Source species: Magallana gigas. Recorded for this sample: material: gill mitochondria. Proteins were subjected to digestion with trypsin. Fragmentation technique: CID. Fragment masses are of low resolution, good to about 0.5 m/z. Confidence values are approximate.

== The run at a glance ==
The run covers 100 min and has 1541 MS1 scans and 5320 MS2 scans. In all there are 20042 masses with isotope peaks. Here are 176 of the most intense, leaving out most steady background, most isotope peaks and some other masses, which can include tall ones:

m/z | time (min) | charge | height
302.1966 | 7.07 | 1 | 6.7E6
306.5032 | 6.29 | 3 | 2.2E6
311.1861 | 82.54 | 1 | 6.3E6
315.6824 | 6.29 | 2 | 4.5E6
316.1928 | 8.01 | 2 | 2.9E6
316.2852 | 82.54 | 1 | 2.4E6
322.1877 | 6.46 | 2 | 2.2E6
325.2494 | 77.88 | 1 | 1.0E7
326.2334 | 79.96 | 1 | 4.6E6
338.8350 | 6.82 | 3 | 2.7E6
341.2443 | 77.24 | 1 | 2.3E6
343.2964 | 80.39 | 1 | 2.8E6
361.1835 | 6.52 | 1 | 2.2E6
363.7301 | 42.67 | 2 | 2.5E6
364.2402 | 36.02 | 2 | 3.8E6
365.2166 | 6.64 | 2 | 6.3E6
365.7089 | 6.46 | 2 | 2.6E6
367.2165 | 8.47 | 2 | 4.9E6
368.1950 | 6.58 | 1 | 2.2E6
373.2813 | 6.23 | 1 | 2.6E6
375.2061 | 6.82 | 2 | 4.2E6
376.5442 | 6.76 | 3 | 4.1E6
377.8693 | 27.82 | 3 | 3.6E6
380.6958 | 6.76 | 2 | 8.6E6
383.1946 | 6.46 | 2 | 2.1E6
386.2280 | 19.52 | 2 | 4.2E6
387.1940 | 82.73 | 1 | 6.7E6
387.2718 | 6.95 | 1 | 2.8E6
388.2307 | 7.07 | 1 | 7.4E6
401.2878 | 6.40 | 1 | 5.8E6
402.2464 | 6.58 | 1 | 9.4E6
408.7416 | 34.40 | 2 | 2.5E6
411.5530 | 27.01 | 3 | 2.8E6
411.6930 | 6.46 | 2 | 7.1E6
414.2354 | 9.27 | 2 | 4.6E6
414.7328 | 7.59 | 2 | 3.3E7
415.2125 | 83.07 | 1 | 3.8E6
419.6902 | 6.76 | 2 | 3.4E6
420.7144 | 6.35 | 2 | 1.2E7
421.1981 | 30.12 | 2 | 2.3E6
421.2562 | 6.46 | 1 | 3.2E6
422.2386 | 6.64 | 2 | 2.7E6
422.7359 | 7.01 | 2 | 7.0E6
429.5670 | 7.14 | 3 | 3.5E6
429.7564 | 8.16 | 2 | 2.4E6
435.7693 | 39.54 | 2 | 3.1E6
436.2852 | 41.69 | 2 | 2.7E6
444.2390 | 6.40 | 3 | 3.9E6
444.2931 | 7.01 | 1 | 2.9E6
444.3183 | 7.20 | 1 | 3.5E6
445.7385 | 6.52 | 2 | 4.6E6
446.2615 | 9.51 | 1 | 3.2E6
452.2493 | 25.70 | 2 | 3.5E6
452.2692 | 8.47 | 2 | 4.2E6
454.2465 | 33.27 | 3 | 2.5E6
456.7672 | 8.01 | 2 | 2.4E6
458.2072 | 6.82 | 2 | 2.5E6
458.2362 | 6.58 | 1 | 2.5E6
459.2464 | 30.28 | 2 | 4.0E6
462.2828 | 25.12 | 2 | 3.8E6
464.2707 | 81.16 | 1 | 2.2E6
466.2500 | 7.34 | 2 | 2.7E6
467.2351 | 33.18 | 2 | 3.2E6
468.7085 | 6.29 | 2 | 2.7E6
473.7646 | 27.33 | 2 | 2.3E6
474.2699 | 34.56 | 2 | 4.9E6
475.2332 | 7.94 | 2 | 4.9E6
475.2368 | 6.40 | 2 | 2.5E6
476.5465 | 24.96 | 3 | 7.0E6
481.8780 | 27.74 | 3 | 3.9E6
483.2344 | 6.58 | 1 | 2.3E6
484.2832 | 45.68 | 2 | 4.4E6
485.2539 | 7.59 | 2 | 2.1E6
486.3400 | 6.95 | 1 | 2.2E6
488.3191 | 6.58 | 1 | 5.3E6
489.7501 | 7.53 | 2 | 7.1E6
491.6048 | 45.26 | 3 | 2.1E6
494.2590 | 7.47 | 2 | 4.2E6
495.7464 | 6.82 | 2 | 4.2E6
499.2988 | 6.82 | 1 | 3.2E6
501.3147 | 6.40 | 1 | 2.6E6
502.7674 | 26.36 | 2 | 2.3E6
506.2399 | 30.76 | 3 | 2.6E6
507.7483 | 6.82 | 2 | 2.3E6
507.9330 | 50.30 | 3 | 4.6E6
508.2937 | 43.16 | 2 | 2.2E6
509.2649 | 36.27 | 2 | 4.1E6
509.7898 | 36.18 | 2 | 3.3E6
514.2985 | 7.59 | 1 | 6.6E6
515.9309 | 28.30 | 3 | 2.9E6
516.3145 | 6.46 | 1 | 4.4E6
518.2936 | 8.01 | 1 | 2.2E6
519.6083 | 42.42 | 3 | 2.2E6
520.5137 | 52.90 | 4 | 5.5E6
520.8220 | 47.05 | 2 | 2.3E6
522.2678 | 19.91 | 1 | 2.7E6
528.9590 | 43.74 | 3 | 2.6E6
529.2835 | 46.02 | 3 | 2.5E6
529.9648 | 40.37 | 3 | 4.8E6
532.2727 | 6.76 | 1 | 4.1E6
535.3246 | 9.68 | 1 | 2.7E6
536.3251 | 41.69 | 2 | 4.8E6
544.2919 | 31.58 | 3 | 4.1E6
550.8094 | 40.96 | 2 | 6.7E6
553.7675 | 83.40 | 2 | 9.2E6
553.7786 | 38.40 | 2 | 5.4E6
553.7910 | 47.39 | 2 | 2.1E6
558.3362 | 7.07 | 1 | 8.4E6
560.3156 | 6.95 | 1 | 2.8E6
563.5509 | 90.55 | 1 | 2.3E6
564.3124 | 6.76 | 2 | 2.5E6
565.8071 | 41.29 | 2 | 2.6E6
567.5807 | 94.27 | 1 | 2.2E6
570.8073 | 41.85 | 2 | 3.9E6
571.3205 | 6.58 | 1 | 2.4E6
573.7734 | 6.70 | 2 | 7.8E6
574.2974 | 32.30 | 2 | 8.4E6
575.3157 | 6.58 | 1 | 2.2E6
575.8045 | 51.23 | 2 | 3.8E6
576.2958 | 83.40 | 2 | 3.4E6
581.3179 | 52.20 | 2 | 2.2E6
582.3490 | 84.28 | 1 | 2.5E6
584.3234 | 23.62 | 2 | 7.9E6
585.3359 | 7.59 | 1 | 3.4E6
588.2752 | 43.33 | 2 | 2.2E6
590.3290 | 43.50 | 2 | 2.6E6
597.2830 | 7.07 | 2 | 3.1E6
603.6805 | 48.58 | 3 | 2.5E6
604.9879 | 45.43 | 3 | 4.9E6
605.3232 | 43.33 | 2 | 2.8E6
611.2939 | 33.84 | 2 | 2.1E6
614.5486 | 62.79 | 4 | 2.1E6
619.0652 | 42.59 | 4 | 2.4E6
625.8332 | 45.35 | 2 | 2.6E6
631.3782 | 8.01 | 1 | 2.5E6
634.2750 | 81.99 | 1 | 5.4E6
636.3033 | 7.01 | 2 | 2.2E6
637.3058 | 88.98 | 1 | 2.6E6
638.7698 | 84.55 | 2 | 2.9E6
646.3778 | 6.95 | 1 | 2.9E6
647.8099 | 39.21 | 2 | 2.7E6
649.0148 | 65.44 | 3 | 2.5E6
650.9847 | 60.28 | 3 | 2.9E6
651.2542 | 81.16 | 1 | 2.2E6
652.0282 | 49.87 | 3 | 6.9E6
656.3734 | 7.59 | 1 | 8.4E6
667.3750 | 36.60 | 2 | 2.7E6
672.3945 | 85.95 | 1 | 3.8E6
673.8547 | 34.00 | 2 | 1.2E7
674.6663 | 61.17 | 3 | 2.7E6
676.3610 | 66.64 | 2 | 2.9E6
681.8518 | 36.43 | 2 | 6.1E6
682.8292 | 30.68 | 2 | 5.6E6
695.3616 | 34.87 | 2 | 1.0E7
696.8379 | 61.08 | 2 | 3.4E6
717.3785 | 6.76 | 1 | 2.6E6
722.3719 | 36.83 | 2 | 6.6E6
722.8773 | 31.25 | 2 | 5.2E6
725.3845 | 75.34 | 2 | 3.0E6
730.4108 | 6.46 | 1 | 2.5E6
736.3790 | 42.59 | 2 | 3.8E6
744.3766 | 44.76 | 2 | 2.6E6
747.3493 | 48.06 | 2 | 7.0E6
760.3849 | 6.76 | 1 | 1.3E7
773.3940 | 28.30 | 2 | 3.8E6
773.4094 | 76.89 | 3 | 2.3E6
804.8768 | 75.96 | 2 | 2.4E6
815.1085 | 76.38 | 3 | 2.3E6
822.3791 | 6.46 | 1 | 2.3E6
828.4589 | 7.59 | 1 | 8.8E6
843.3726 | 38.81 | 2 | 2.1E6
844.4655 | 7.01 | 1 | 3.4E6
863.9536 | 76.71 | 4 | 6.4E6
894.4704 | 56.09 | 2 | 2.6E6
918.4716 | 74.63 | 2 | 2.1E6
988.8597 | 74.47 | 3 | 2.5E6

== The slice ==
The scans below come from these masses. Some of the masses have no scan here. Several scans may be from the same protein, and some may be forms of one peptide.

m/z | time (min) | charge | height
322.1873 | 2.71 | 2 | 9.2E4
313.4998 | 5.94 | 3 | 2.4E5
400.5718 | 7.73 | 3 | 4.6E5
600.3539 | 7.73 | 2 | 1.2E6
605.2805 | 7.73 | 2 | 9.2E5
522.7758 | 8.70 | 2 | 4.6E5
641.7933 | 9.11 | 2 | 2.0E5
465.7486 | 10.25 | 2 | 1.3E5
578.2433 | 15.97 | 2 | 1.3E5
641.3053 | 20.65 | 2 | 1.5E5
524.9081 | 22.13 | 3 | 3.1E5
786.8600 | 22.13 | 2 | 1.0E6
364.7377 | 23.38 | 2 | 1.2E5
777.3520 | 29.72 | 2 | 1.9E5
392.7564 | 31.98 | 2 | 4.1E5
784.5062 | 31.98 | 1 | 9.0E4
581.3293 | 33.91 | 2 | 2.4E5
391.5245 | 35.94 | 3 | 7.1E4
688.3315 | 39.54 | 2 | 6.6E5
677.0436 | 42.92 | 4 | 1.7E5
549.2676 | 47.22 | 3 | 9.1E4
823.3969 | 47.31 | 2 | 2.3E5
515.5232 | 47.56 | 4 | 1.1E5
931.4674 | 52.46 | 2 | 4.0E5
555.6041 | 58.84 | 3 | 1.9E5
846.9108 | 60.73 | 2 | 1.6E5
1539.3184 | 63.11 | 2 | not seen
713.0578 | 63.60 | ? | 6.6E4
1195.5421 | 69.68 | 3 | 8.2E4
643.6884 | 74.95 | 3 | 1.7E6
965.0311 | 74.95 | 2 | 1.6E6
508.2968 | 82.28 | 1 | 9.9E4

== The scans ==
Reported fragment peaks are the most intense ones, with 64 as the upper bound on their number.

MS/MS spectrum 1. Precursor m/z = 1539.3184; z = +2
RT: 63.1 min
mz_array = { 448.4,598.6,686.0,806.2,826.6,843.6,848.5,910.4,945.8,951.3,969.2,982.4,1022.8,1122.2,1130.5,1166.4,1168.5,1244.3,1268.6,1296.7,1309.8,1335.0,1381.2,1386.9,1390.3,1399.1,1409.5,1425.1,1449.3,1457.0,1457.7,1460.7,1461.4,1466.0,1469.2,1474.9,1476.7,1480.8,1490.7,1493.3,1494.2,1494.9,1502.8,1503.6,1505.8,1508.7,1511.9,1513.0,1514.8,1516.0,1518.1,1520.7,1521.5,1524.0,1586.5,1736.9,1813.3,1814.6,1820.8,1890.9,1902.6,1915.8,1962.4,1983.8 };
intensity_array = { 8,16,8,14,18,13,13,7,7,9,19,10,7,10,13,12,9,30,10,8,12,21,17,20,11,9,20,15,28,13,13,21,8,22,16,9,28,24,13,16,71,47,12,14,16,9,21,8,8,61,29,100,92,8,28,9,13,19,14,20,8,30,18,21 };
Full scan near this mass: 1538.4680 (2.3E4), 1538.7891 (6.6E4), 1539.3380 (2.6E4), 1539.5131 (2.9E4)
Ions assigned: none
Best match: no peptide assigned

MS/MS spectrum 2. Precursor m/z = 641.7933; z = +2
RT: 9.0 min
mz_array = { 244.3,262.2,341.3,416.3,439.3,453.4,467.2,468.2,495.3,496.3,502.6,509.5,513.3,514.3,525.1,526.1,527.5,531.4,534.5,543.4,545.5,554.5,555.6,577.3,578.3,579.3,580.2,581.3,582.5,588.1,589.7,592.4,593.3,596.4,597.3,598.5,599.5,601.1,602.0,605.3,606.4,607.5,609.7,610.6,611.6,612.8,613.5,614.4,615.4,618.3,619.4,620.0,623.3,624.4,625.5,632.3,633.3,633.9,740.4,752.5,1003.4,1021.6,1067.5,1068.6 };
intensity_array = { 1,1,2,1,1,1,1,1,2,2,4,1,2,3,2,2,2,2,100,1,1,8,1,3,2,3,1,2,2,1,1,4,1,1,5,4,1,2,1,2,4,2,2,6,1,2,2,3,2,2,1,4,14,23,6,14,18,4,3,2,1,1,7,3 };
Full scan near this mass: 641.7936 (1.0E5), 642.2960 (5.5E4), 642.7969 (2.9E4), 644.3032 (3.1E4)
Ions assigned: b5-18 (513.3) | b5-17 (514.3) | y9(2+) (534.5) | y5 (605.3) | precursor-18(2+) (632.3) | y9 (1067.5) | y9 13C (1068.6)
Best match: TNPM[Oxidation]AM[Oxidation]ETISR (confidence 90%)
Source protein: phosphoenolpyruvate carboxykinase (GTP) (A0A8W8KGD5, Magallana gigas)

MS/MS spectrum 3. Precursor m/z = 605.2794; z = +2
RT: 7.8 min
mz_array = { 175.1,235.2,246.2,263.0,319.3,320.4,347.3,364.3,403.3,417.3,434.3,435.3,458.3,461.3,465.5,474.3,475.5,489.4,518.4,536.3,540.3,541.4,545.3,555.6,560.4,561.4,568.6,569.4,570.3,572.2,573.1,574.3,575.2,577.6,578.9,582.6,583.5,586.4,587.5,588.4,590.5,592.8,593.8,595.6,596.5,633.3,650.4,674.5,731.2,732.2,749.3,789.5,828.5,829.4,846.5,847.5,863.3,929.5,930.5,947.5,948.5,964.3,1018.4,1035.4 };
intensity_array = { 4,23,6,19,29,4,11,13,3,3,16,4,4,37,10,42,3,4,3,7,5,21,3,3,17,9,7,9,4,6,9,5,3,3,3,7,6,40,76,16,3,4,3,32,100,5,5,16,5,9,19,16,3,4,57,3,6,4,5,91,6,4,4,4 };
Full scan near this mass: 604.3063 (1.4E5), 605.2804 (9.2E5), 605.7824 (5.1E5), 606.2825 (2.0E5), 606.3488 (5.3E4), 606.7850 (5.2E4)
Ions assigned: y1 (175.1) | a2 (235.2) | y2 (246.2) | y3 (347.3) | b3 (364.3) | b4-18 (403.3) | y4 (461.3) | y9-18(2+) (465.5) | y9(2+) (474.3) | b5 (536.3) | y5 (560.4) | precursor-18(2+) (596.5) | b6-17 (633.3) | b6 (650.4) | y6 (674.5) | b7 (749.3) | y7 (789.5) | y8-18 (828.5) | y8-17 (829.4) | y8 (846.5) | y8 13C (847.5) | b8 (863.3) | y9-18 (929.5) | y9-17 (930.5) | y9 (947.5) | y9 13C (948.5) | b10-17 (1018.4) | b10 (1035.4)
Best match: M[Dioxidation]VTGDNVNTAR (confidence 85%)
Source protein: Calcium-transporting ATPase (A0A8W8LZZ6, Magallana gigas)

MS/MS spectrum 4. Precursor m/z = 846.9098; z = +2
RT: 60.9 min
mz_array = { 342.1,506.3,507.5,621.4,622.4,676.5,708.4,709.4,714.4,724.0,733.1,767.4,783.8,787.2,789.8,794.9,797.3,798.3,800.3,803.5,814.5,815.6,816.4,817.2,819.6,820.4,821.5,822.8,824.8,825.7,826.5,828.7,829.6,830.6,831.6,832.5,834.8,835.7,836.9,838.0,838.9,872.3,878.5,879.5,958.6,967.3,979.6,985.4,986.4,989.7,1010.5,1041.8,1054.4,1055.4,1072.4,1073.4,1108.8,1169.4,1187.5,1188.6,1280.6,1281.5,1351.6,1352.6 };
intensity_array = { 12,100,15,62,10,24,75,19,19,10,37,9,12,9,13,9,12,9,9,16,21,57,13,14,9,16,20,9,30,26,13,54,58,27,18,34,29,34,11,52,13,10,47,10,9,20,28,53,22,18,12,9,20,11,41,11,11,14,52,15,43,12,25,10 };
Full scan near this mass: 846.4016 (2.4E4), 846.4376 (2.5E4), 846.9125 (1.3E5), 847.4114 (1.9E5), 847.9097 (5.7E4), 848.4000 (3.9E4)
Ions assigned: b3 (342.1) | y4 (506.3) | y4 13C (507.5) | y5 (621.4) | y5 13C (622.4) | y13(2+) (676.5) | y6 (708.4) | y6 13C (709.4) | b7 (714.4) | y14(2+) (733.1) | b8-18 (797.3) | y7-18 (803.5) | b8 (815.6) | b8 13C (816.4) | y7 (821.5) | precursor-18(2+) (838.0) | b9 (872.3) | y8 (878.5) | y8 13C (879.5) | y9 (979.6) | b10 (985.4) | b10 13C (986.4) | b11 (1072.4) | b11 13C (1073.4) | y10 (1108.8) | b12 (1187.5) | b12 13C (1188.6) | y12 (1280.6) | y12 13C (1281.5) | y13 (1351.6) | y13 13C (1352.6)
Best match: DLLAGDETGLSDPYAR (confidence 99%)
Source protein: C2 domain-containing protein (A0A8W8J0S9, Magallana gigas)

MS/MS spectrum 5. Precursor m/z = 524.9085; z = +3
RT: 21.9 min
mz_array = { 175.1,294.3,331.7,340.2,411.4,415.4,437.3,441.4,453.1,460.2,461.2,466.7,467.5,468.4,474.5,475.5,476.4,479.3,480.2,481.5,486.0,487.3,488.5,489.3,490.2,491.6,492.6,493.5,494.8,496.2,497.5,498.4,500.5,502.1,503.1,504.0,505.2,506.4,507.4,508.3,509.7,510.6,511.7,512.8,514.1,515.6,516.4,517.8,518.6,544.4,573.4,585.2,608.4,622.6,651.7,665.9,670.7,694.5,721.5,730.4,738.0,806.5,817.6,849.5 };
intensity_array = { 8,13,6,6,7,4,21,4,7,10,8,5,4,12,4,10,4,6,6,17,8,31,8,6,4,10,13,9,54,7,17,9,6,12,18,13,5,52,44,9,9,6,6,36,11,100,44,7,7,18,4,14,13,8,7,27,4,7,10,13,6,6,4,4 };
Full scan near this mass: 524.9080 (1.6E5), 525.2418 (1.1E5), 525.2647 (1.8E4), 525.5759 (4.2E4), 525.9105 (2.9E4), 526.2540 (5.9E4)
Ions assigned: y1 (175.1) | y8(2+) (437.3) | y13(3+) (487.3) | y9(2+) (494.8) | y4 (515.6) | y4 13C (516.4) | y10(2+) (544.4) | b11(2+) (573.4) | b5 (585.2) | y11(2+) (608.4) | y12(2+) (665.9) | y13-18(2+) (721.5) | y13(2+) (730.4)
Best match: [Acetyl]-AEDQVDGPGM[Oxidation]SRPR (confidence 99%)
Source protein: Calcium-transporting ATPase (A0A8W8LZZ6, Magallana gigas)

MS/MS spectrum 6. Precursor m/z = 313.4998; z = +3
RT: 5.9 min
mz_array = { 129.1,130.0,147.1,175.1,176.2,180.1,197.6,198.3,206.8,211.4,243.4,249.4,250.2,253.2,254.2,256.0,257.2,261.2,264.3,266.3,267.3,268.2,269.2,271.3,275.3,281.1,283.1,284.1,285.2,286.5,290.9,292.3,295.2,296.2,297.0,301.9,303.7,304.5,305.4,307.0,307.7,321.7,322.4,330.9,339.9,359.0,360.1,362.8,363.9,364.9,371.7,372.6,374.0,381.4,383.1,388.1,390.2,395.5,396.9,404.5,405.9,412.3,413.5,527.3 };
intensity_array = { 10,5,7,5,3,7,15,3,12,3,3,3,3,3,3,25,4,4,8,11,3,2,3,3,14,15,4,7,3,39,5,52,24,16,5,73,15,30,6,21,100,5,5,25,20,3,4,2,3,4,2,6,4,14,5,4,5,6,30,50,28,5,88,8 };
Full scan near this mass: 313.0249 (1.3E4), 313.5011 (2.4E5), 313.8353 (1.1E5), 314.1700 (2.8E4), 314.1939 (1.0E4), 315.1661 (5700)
Ions assigned: y1-18 (129.1) | y1 (147.1) | y3(2+) (206.8) | b2 (261.2) | b4(2+) (264.3) | y2 or y4(2+) (275.3) | precursor-18(3+) (307.7) | y5-18(2+) (330.9) | y5(2+) (339.9) | b3 (390.2) | b6(2+) (396.9) | y3 (412.3) | y6(2+) (413.5) | b4 (527.3)
Best match: IM[Oxidation]EHHKK (confidence 90%)
Source protein: Calcium-transporting ATPase (A0A8W8LZZ6, Magallana gigas)

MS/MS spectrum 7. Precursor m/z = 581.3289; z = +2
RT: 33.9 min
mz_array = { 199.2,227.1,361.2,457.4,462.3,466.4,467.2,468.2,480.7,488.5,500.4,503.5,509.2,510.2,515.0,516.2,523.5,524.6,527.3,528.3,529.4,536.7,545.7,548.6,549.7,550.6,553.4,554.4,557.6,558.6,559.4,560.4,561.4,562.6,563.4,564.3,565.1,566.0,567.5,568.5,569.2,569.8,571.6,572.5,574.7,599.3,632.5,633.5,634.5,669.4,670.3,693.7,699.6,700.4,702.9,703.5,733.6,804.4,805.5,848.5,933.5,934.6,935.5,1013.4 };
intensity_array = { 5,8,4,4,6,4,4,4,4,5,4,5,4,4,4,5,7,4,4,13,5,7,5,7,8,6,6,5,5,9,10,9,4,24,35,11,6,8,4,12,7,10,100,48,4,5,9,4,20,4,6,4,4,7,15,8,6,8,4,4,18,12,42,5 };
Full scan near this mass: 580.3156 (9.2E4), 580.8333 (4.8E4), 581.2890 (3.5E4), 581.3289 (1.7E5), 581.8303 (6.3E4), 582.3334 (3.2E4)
Ions assigned: a2 (199.2) | y3 (361.2) | y4 (462.3) | a5 (500.4) | b5 (528.3) | b5 13C (529.4) | y5 (563.4) | y5 13C (564.3) | b6 (599.3) | y6 (634.5) | b7 (700.4) | y8 (848.5) | y9 (935.5)
Best match: IISDVATTSVR (confidence 99%)
Source protein: FAD-binding PCMH-type domain-containing protein (A0A8W8N626, Magallana gigas)

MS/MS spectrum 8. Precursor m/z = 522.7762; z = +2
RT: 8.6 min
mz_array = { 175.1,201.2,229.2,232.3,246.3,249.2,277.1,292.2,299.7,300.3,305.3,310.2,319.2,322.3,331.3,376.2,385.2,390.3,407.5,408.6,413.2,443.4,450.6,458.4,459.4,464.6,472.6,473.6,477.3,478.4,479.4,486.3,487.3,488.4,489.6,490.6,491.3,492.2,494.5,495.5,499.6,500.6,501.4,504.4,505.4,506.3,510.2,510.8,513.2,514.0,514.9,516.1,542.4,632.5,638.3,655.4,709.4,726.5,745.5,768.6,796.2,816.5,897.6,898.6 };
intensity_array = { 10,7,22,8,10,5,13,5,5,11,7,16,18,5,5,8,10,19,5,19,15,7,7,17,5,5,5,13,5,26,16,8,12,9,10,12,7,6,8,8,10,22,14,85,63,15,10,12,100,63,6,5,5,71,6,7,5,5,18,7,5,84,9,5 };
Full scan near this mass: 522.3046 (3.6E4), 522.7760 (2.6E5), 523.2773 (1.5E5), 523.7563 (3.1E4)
Ions assigned: y1 (175.1) | a2 (201.2) | b2 (229.2) | y2 (232.3) | b3 (300.3) | y3 (319.2) | y4 (390.3) | b4 (413.2) | y9(2+) (473.6) | y5-17 (501.4) | y6 (632.5) | b6 (655.4) | b7-17 (709.4) | b7 (726.5) | y7 (745.5) | y8 (816.5)
Best match: VEAINQASGR (confidence 99%)
Source protein: FAD-binding PCMH-type domain-containing protein (A0A8W8N626, Magallana gigas)

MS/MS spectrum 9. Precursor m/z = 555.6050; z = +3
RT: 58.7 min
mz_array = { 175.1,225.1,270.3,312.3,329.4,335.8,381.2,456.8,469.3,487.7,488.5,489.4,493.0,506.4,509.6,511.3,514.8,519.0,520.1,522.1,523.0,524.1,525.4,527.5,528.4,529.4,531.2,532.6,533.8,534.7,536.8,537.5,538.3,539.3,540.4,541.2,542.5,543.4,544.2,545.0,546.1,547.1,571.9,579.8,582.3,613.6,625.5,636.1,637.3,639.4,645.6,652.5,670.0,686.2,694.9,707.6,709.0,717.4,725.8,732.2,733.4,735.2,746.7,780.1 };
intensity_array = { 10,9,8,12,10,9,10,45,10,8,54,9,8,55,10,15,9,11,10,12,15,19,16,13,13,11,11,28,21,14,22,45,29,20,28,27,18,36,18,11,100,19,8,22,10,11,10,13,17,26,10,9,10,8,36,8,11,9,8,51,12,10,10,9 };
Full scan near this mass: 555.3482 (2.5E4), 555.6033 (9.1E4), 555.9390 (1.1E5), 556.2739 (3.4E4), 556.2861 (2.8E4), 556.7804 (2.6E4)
Ions assigned: y1 (175.1) | y7(2+) (456.8) | y8(2+) (506.4) | y9(2+) (579.8) | b5-18 (636.1) | y11(2+) (694.9)
Best match: EM[Oxidation]DDFVELELRPR (confidence 99%)
Source protein: Dolichyl-diphosphooligosaccharide--protein glycosyltransferase subunit 1 (A0A8W8LRU3, Magallana gigas)

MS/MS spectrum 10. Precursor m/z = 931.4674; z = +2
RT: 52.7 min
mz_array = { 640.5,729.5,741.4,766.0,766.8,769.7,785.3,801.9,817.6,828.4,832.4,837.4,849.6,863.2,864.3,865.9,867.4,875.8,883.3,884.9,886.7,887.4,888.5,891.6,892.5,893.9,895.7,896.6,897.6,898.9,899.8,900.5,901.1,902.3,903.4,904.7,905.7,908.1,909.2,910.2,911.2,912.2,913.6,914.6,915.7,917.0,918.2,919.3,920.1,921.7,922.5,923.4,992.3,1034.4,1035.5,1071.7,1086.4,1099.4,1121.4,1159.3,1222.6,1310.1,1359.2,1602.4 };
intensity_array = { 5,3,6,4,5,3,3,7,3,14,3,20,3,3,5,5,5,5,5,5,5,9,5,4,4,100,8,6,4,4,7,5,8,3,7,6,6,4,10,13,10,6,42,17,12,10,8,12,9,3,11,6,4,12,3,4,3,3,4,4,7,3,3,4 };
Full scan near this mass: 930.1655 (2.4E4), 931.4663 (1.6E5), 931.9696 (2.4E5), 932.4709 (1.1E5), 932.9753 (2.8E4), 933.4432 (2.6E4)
Ions assigned: b7 (640.5) | b8 (741.4) | b9 (828.4) | y9-18 (832.4) | y10-18 (919.3) | y10-18 13C (920.1) | precursor-18(2+) (922.5) | y11 (1034.4) | y11 13C (1035.5) | y13 (1222.6)
Best match: ASPPSTVTSPSGSM[Oxidation]SLVAIG (confidence 60%)
Source protein: NADH:ubiquinone reductase (H(+)-translocating) (Q9T7K4, Magallana gigas), if the peptide is right

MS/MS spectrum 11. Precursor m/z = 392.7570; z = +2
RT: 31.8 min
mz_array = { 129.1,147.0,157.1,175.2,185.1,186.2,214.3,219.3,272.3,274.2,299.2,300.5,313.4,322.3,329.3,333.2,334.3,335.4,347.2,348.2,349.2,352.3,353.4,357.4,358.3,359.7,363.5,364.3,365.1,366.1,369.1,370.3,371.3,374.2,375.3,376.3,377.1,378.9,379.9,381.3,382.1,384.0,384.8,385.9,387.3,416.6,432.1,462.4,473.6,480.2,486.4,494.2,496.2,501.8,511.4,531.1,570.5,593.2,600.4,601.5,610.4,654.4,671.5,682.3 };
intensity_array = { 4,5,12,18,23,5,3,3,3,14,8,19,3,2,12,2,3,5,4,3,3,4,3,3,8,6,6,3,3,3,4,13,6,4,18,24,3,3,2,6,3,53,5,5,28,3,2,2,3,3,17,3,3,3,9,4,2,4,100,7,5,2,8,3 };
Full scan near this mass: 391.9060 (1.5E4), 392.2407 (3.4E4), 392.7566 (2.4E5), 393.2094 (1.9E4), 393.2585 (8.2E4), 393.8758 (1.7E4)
Ions assigned: a2 or y1-18 (157.1) | y1 (175.2) | b2 (185.1) | y2 (274.2) | b3 (299.2) | y3-17 or a4 (370.3) | b4-17 (381.3) | precursor-18(2+) (384.0) | y3 (387.3) | y4 (486.4) | b5 (511.4) | y5 (600.4) | y5 13C (601.5) | b6 (610.4) | y6 (671.5)
Best match: LANVLVR (confidence 99%)
Source protein: Uncharacterized protein (CGI_10014936, K1Q9C5, Magallana gigas)

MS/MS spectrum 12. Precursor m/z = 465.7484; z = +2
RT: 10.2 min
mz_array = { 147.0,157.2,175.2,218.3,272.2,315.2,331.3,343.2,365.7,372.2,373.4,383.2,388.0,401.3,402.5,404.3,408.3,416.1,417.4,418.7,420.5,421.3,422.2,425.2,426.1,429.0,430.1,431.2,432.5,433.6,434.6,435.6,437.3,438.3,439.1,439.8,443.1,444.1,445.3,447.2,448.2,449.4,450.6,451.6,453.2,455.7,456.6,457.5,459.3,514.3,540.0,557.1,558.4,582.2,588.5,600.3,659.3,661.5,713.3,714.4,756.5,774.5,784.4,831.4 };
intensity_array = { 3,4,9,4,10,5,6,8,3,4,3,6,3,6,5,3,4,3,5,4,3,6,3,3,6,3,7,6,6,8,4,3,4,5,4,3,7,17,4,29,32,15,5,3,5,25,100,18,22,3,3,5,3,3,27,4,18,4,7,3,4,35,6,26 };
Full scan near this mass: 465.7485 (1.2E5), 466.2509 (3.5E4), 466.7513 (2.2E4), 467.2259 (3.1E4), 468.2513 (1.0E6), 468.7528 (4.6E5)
Ions assigned: y1 (147.0) | b2 (157.2) | y2 (218.3) | b3 (272.2) | a4 (315.2) | y3 (331.3) | b4 (343.2) | precursor-18(2+) (456.6) | y5 (459.3) | b7-18 (582.2) | y6 (588.5) | b7 (600.3) | y7 (659.3) | b8 (713.3) | b8 13C (714.4) | y8 (774.5) | b9 (784.4) | y9 (831.4)
Best match: VGDAEGAIAK (confidence 99%)
Source protein: FAD-binding PCMH-type domain-containing protein (A0A8W8N626, Magallana gigas)

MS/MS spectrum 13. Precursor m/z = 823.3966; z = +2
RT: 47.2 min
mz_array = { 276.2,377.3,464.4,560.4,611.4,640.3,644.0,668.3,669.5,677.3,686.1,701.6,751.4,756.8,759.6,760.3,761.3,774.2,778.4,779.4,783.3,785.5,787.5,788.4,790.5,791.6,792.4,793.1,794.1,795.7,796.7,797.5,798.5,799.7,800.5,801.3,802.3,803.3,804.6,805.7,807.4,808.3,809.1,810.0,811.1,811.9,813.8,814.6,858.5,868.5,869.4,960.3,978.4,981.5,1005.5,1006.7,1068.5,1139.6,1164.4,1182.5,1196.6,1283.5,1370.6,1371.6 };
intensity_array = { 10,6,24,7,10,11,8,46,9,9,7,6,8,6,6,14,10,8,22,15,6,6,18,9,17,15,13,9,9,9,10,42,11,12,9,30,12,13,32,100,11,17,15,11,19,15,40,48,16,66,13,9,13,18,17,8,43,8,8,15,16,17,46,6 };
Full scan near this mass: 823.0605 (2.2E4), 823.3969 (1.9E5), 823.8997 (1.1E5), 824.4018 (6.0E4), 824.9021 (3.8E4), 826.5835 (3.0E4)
Ions assigned: b2 or y2 (276.2) | y3 (377.3) | b6-18 (560.4) | y5 (611.4) | y6 (668.3) | y6 13C (669.5) | y14(2+) (686.1) | b8-18 (760.3) | b8 (778.4) | y7 (797.5) | y7 13C (798.5) | precursor-18(2+) (814.6) | y8 (868.5) | y8 13C (869.4) | b10 (978.4) | y9 (981.5) | y10 (1068.5) | y11 (1139.6) | b12 (1182.5) | y12 (1196.6) | y13 (1283.5) | y14 or b14 (1370.6)
Best match: FQSSGASLAEGFSTTR (confidence 99%)
Source protein: Uncharacterized protein (CGI_10014936, K1Q9C5, Magallana gigas)

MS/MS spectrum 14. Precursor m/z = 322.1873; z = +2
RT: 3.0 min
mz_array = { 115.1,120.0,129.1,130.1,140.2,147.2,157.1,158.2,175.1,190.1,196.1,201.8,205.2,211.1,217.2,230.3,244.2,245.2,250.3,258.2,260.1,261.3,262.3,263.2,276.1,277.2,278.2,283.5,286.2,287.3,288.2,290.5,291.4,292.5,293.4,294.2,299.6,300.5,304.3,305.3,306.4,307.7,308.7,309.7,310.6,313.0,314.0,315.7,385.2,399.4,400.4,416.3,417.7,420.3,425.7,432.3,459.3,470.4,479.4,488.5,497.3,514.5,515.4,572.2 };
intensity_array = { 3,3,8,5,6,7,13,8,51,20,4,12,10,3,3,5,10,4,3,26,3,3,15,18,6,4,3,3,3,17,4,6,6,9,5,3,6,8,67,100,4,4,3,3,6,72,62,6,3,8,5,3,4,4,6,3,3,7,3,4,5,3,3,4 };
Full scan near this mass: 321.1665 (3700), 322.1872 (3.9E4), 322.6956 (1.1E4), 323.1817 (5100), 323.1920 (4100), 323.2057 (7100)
Ions assigned: none
Best match: unidentified

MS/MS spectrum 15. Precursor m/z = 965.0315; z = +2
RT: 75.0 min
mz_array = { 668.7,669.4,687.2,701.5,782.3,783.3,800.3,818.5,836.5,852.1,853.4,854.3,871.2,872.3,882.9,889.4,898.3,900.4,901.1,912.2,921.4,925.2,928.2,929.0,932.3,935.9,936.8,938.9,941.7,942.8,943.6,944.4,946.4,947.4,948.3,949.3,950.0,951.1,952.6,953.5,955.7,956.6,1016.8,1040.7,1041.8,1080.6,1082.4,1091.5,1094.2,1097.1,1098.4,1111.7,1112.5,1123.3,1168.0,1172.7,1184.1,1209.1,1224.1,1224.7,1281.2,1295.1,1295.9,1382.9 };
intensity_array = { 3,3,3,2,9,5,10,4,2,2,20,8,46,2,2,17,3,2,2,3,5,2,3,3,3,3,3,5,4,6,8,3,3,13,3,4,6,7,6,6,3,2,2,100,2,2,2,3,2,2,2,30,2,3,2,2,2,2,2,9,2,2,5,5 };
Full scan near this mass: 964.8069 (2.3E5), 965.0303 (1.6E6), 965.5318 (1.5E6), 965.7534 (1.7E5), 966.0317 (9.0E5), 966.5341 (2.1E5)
Ions assigned: b8-18 (800.3) | b8 (818.5) | y16(2+) (871.2) | b9 (889.4) | y8 (943.6) | y8 13C (944.4) | y9 (1040.7) | y9 13C (1041.8) | y10 (1111.7) | y10 13C (1112.5) | y11 (1224.7) | y12 (1295.9) | y13 (1382.9)
Best match: STPNFSALAPSLQELVVR (confidence 90%)
Source protein: Calcium-transporting ATPase (A0A8W8LZZ6, Magallana gigas)

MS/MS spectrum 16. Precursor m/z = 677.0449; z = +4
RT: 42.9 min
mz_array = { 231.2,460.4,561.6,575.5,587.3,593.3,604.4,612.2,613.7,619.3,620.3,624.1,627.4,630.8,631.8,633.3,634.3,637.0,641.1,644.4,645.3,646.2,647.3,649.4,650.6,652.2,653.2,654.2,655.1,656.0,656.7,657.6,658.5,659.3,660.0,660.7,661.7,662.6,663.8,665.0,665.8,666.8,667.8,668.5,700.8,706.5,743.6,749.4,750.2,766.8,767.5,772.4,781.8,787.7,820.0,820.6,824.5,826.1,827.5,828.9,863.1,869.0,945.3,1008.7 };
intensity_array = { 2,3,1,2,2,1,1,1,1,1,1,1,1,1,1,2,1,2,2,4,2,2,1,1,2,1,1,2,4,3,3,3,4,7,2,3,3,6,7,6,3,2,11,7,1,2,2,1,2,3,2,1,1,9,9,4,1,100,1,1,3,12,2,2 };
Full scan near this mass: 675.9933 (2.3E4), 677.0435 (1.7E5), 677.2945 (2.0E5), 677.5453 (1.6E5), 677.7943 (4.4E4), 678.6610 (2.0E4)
Ions assigned: none
Best match: unassigned

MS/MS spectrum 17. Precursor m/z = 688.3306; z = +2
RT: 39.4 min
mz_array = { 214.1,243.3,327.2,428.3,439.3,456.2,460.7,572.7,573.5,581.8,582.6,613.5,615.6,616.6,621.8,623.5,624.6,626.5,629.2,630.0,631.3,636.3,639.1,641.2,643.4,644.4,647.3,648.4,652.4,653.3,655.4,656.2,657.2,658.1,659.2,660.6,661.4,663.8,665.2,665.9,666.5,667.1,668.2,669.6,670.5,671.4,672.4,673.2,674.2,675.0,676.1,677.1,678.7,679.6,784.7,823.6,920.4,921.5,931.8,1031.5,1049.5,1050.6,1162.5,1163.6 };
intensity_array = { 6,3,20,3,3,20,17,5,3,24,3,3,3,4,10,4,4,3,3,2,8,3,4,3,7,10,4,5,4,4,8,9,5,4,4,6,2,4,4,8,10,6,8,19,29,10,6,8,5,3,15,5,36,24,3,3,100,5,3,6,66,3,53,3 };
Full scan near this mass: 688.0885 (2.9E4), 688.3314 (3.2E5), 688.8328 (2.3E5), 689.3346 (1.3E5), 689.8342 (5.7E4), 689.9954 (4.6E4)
Ions assigned: b2 (214.1) | b3 (327.2) | a4 (428.3) | b4-17 (439.3) | b4 (456.2) | y8(2+) (460.7) | y10(2+) (581.8) | y11(2+) (631.3) | y8 (920.4) | y8 13C (921.5) | y9 (1049.5) | y9 13C (1050.6) | y10 (1162.5) | y10 13C (1163.6)
Best match: NVIEPM[Dioxidation]AEDGLR (confidence 80%)
Source protein: Calcium-transporting ATPase (A0A8W8LZZ6, Magallana gigas), if the peptide is right

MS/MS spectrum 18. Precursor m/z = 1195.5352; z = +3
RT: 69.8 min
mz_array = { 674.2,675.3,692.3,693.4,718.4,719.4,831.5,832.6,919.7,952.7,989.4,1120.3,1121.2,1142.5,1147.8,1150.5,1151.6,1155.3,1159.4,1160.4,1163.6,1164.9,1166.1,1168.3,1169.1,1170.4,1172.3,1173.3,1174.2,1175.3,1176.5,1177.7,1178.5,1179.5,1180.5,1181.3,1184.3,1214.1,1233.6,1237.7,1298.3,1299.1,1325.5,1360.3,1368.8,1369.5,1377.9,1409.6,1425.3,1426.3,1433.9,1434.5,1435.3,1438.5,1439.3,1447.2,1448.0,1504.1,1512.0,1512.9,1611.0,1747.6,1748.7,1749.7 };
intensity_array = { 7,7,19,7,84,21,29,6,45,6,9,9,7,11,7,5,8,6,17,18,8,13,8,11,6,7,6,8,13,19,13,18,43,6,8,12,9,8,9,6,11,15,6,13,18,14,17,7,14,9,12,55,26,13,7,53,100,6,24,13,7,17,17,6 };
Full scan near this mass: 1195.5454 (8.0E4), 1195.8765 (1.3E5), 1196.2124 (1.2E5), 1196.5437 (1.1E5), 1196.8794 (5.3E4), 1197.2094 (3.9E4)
Ions assigned: b6 (692.3) | b6 13C (693.4) | y6 (718.4) | y6 13C (719.4) | y7 (831.5) | y7 13C (832.6) | y16(2+) (919.7) | b9 (989.4) | y20(2+) (1120.3) | b11-17 (1142.5) | b11 (1159.4) | y11 (1233.6) | y24(2+) (1299.1) | b26-18(2+) (1368.8) | b26(2+) (1377.9) | b27-18(2+) (1425.3) | b27(2+) (1434.5) | y27(2+) (1447.2) | y28(2+) (1512.0) | b31(2+) (1611.0) | b17 (1747.6) | b17 13C (1748.7)
Best match: TSNFLEPAEGLGEDSTVNM[Oxidation]DNNSESVIPQGAW[Dioxidation]K (confidence 35%)
Source protein: NADH:ubiquinone reductase (H(+)-translocating) (Q9T7K4, Magallana gigas), if the peptide is right

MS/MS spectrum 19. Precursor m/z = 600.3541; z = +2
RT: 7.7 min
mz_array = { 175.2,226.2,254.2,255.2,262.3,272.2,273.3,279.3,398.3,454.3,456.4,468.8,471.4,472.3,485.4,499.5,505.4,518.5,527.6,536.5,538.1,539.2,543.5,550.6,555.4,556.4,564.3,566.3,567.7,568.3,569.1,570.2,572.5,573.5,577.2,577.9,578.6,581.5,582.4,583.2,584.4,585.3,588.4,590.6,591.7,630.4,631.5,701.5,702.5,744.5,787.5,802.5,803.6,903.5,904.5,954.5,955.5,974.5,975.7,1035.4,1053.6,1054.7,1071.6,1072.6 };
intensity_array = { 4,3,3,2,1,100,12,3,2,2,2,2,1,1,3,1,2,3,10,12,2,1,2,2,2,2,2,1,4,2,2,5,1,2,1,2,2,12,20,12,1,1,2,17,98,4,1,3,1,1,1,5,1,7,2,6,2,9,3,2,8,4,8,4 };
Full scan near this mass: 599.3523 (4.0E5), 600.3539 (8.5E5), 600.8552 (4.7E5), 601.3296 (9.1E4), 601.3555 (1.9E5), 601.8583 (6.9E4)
Ions assigned: b2 (226.2) | b3-18 (279.3) | y4 (456.4) | b11(2+) or y11-18(2+) (527.6) | y11(2+) (536.5) | b6 (570.2) | precursor-18(2+) (591.7) | y6 (630.4) | y6 13C (631.5) | y7 (701.5) | y7 13C (702.5) | y8 (802.5) | y8 13C (803.6) | y9 (903.5) | y9 13C (904.5) | b10 (954.5) | b10 13C (955.5) | y10 (974.5) | y10 13C (975.7) | y11 (1071.6) | y11 13C (1072.6)
Best match: KPATTASSPLVK (confidence 99%)
Source protein: Calcium-transporting ATPase (A0A8W8LZZ6, Magallana gigas)

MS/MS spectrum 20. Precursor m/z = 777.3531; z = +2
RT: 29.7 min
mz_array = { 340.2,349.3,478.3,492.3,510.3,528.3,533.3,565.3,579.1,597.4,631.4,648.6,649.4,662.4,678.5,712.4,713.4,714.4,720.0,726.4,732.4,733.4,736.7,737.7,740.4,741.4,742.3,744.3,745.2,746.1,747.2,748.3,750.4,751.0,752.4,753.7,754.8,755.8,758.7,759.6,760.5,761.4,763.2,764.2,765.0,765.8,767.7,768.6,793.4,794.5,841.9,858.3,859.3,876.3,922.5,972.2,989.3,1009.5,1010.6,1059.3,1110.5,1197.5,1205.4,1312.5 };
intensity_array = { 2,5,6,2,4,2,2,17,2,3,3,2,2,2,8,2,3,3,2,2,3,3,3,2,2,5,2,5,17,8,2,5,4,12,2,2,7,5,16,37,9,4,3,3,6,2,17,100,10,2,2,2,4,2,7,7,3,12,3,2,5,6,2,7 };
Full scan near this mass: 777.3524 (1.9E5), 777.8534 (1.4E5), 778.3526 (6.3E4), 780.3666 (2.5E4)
Ions assigned: b3-17 (340.2) | y3 (349.3) | y4 (478.3) | b5-17 (528.3) | y5 (565.3) | y6 (678.5) | y13(2+) (713.4) | a7 (733.4) | b7-17 (744.3) | b7 (761.4) | precursor-18(2+) (768.6) | y7 (793.4) | y7 13C (794.5) | b8-17 (859.3) | y8 (922.5) | y9 (1009.5) | y9 13C (1010.6) | y10 (1110.5) | y11 (1197.5) | b11 (1205.4) | y12 (1312.5)
Best match: QLDSTSEDLSESSR (confidence 99%)
Source protein: Testis-specific gene 10 protein (CGI_10015025, K1PGZ1, Magallana gigas)

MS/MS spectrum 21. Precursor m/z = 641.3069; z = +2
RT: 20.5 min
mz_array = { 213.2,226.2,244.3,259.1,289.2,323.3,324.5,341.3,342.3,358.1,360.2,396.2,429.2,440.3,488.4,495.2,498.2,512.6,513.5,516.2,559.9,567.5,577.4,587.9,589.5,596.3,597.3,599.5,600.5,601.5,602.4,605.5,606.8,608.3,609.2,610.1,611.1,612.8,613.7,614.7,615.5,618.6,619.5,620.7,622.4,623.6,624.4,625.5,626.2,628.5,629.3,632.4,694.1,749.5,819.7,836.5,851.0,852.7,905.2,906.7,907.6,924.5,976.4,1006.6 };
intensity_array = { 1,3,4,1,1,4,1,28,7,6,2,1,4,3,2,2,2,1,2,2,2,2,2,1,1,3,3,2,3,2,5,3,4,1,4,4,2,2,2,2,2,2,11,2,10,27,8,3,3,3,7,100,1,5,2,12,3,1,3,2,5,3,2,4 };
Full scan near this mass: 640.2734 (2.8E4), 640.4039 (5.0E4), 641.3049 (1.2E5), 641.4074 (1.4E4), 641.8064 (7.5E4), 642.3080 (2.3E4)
Ions assigned: y5 (602.4) | precursor-18(2+) (632.4) | y6 (749.5) | y7 (836.5) | y8 (907.6) | y9 (1006.6)
Best match: QM[Oxidation]VASFNQANR (confidence 99%)
Source protein: FAD-binding PCMH-type domain-containing protein (A0A8W8N626, Magallana gigas)

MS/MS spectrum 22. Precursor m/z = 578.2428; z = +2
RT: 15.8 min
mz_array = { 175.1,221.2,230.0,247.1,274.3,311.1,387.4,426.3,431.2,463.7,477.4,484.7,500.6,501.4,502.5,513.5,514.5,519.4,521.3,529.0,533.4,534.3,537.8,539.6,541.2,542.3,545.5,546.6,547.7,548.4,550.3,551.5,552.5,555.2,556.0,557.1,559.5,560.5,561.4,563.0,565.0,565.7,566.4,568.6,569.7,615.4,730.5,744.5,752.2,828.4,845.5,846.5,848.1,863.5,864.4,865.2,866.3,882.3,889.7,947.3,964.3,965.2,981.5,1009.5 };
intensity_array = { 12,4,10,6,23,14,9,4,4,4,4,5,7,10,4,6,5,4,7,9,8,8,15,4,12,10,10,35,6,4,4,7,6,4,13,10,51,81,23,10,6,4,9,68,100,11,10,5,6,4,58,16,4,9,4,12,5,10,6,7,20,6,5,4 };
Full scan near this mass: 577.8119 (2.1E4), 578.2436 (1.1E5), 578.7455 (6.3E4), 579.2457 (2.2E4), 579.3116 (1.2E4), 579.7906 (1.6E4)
Ions assigned: y1 (175.1) | y2 (274.3) | b2 (311.1) | y3 (387.4) | b3 (426.3) | y4 (501.4) | y4 13C (502.5) | b4 (541.2) | precursor-18(2+) (569.7) | y5 (615.4) | y6 (730.5) | b6-17 (752.2) | y7-17 (828.4) | y7 (845.5) | y7 13C (846.5) | b7 (882.3) | b8 (981.5)
Best match: M[Oxidation]M[Dioxidation]DDNNLVR (confidence 90%)
Source protein: Calcium-transporting ATPase (A0A8W8LZZ6, Magallana gigas)

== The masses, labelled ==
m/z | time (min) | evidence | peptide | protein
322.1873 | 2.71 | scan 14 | unknown | -
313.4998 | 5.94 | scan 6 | IM[Oxidation]EHHKK | Calcium-transporting ATPase (A0A8W8LZZ6)
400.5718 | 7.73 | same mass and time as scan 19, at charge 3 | KPATTASSPLVK | Calcium-transporting ATPase (A0A8W8LZZ6)
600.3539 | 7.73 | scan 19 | KPATTASSPLVK | Calcium-transporting ATPase (A0A8W8LZZ6)
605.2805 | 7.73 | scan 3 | M[Dioxidation]VTGDNVNTAR | Calcium-transporting ATPase (A0A8W8LZZ6)
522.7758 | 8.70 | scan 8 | VEAINQASGR | FAD-binding PCMH-type domain-containing protein (A0A8W8N626)
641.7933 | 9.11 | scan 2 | TNPM[Oxidation]AM[Oxidation]ETISR | phosphoenolpyruvate carboxykinase (GTP) (A0A8W8KGD5)
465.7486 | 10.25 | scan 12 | VGDAEGAIAK | FAD-binding PCMH-type domain-containing protein (A0A8W8N626)
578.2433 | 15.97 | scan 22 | M[Oxidation]M[Dioxidation]DDNNLVR | Calcium-transporting ATPase (A0A8W8LZZ6)
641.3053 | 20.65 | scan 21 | QM[Oxidation]VASFNQANR | FAD-binding PCMH-type domain-containing protein (A0A8W8N626)
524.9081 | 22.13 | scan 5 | [Acetyl]-AEDQVDGPGM[Oxidation]SRPR | Calcium-transporting ATPase (A0A8W8LZZ6)
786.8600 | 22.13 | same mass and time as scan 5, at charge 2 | [Acetyl]-AEDQVDGPGM[Oxidation]SRPR | Calcium-transporting ATPase (A0A8W8LZZ6)
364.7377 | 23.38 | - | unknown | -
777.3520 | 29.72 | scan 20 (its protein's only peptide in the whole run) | QLDSTSEDLSESSR | Testis-specific gene 10 protein (K1PGZ1) (rests on one peptide)
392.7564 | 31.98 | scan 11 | LANVLVR | Uncharacterized protein (K1Q9C5)
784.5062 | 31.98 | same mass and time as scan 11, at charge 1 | LANVLVR | Uncharacterized protein (K1Q9C5)
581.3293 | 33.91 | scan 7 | IISDVATTSVR | FAD-binding PCMH-type domain-containing protein (A0A8W8N626)
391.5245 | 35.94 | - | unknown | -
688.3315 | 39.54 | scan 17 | NVIEPM[Dioxidation]AEDGLR (uncertain) | Calcium-transporting ATPase (A0A8W8LZZ6), if the peptide is right
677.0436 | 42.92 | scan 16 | unknown | -
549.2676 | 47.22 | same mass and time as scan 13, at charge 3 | FQSSGASLAEGFSTTR | Uncharacterized protein (K1Q9C5)
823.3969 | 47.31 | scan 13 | FQSSGASLAEGFSTTR | Uncharacterized protein (K1Q9C5)
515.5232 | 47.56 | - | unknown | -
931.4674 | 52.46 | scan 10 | ASPPSTVTSPSGSM[Oxidation]SLVAIG (uncertain) | NADH:ubiquinone reductase (H(+)-translocating) (Q9T7K4), if the peptide is right
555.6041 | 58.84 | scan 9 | EM[Oxidation]DDFVELELRPR | Dolichyl-diphosphooligosaccharide--protein glycosyltransferase subunit 1 (A0A8W8LRU3)
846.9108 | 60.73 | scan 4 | DLLAGDETGLSDPYAR | C2 domain-containing protein (A0A8W8J0S9)
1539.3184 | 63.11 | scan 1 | unknown | -
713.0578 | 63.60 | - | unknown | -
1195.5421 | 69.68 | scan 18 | TSNFLEPAEGLGEDSTVNM[Oxidation]DNNSESVIPQGAW[Dioxidation]K (only a guess) | NADH:ubiquinone reductase (H(+)-translocating) (Q9T7K4), if the peptide is right
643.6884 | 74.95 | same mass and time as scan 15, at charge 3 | STPNFSALAPSLQELVVR | Calcium-transporting ATPase (A0A8W8LZZ6)
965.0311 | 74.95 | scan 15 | STPNFSALAPSLQELVVR | Calcium-transporting ATPase (A0A8W8LZZ6)
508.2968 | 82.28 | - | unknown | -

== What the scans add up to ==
- Scans 3, 5, 6, 15, 19 and 22: 6 peptides of Calcium-transporting ATPase (A0A8W8LZZ6, Magallana gigas). These scans cover residues 2-15, 29-35, 465-473, 514-531, 731-741 and 1175-1186 of its 1198 residues. Scan 17 may belong here too.
- Scans 7, 8, 12 and 21: 4 peptides of FAD-binding PCMH-type domain-containing protein (A0A8W8N626, Magallana gigas). These scans cover residues 353-363, 588-597, 728-737 and 990-1000 of its 1314 residues.
- Scans 11 and 13: 2 peptides of Uncharacterized protein (CGI_10014936, K1Q9C5, Magallana gigas). These scans cover residues 302-308 and 346-361 of its 562 residues.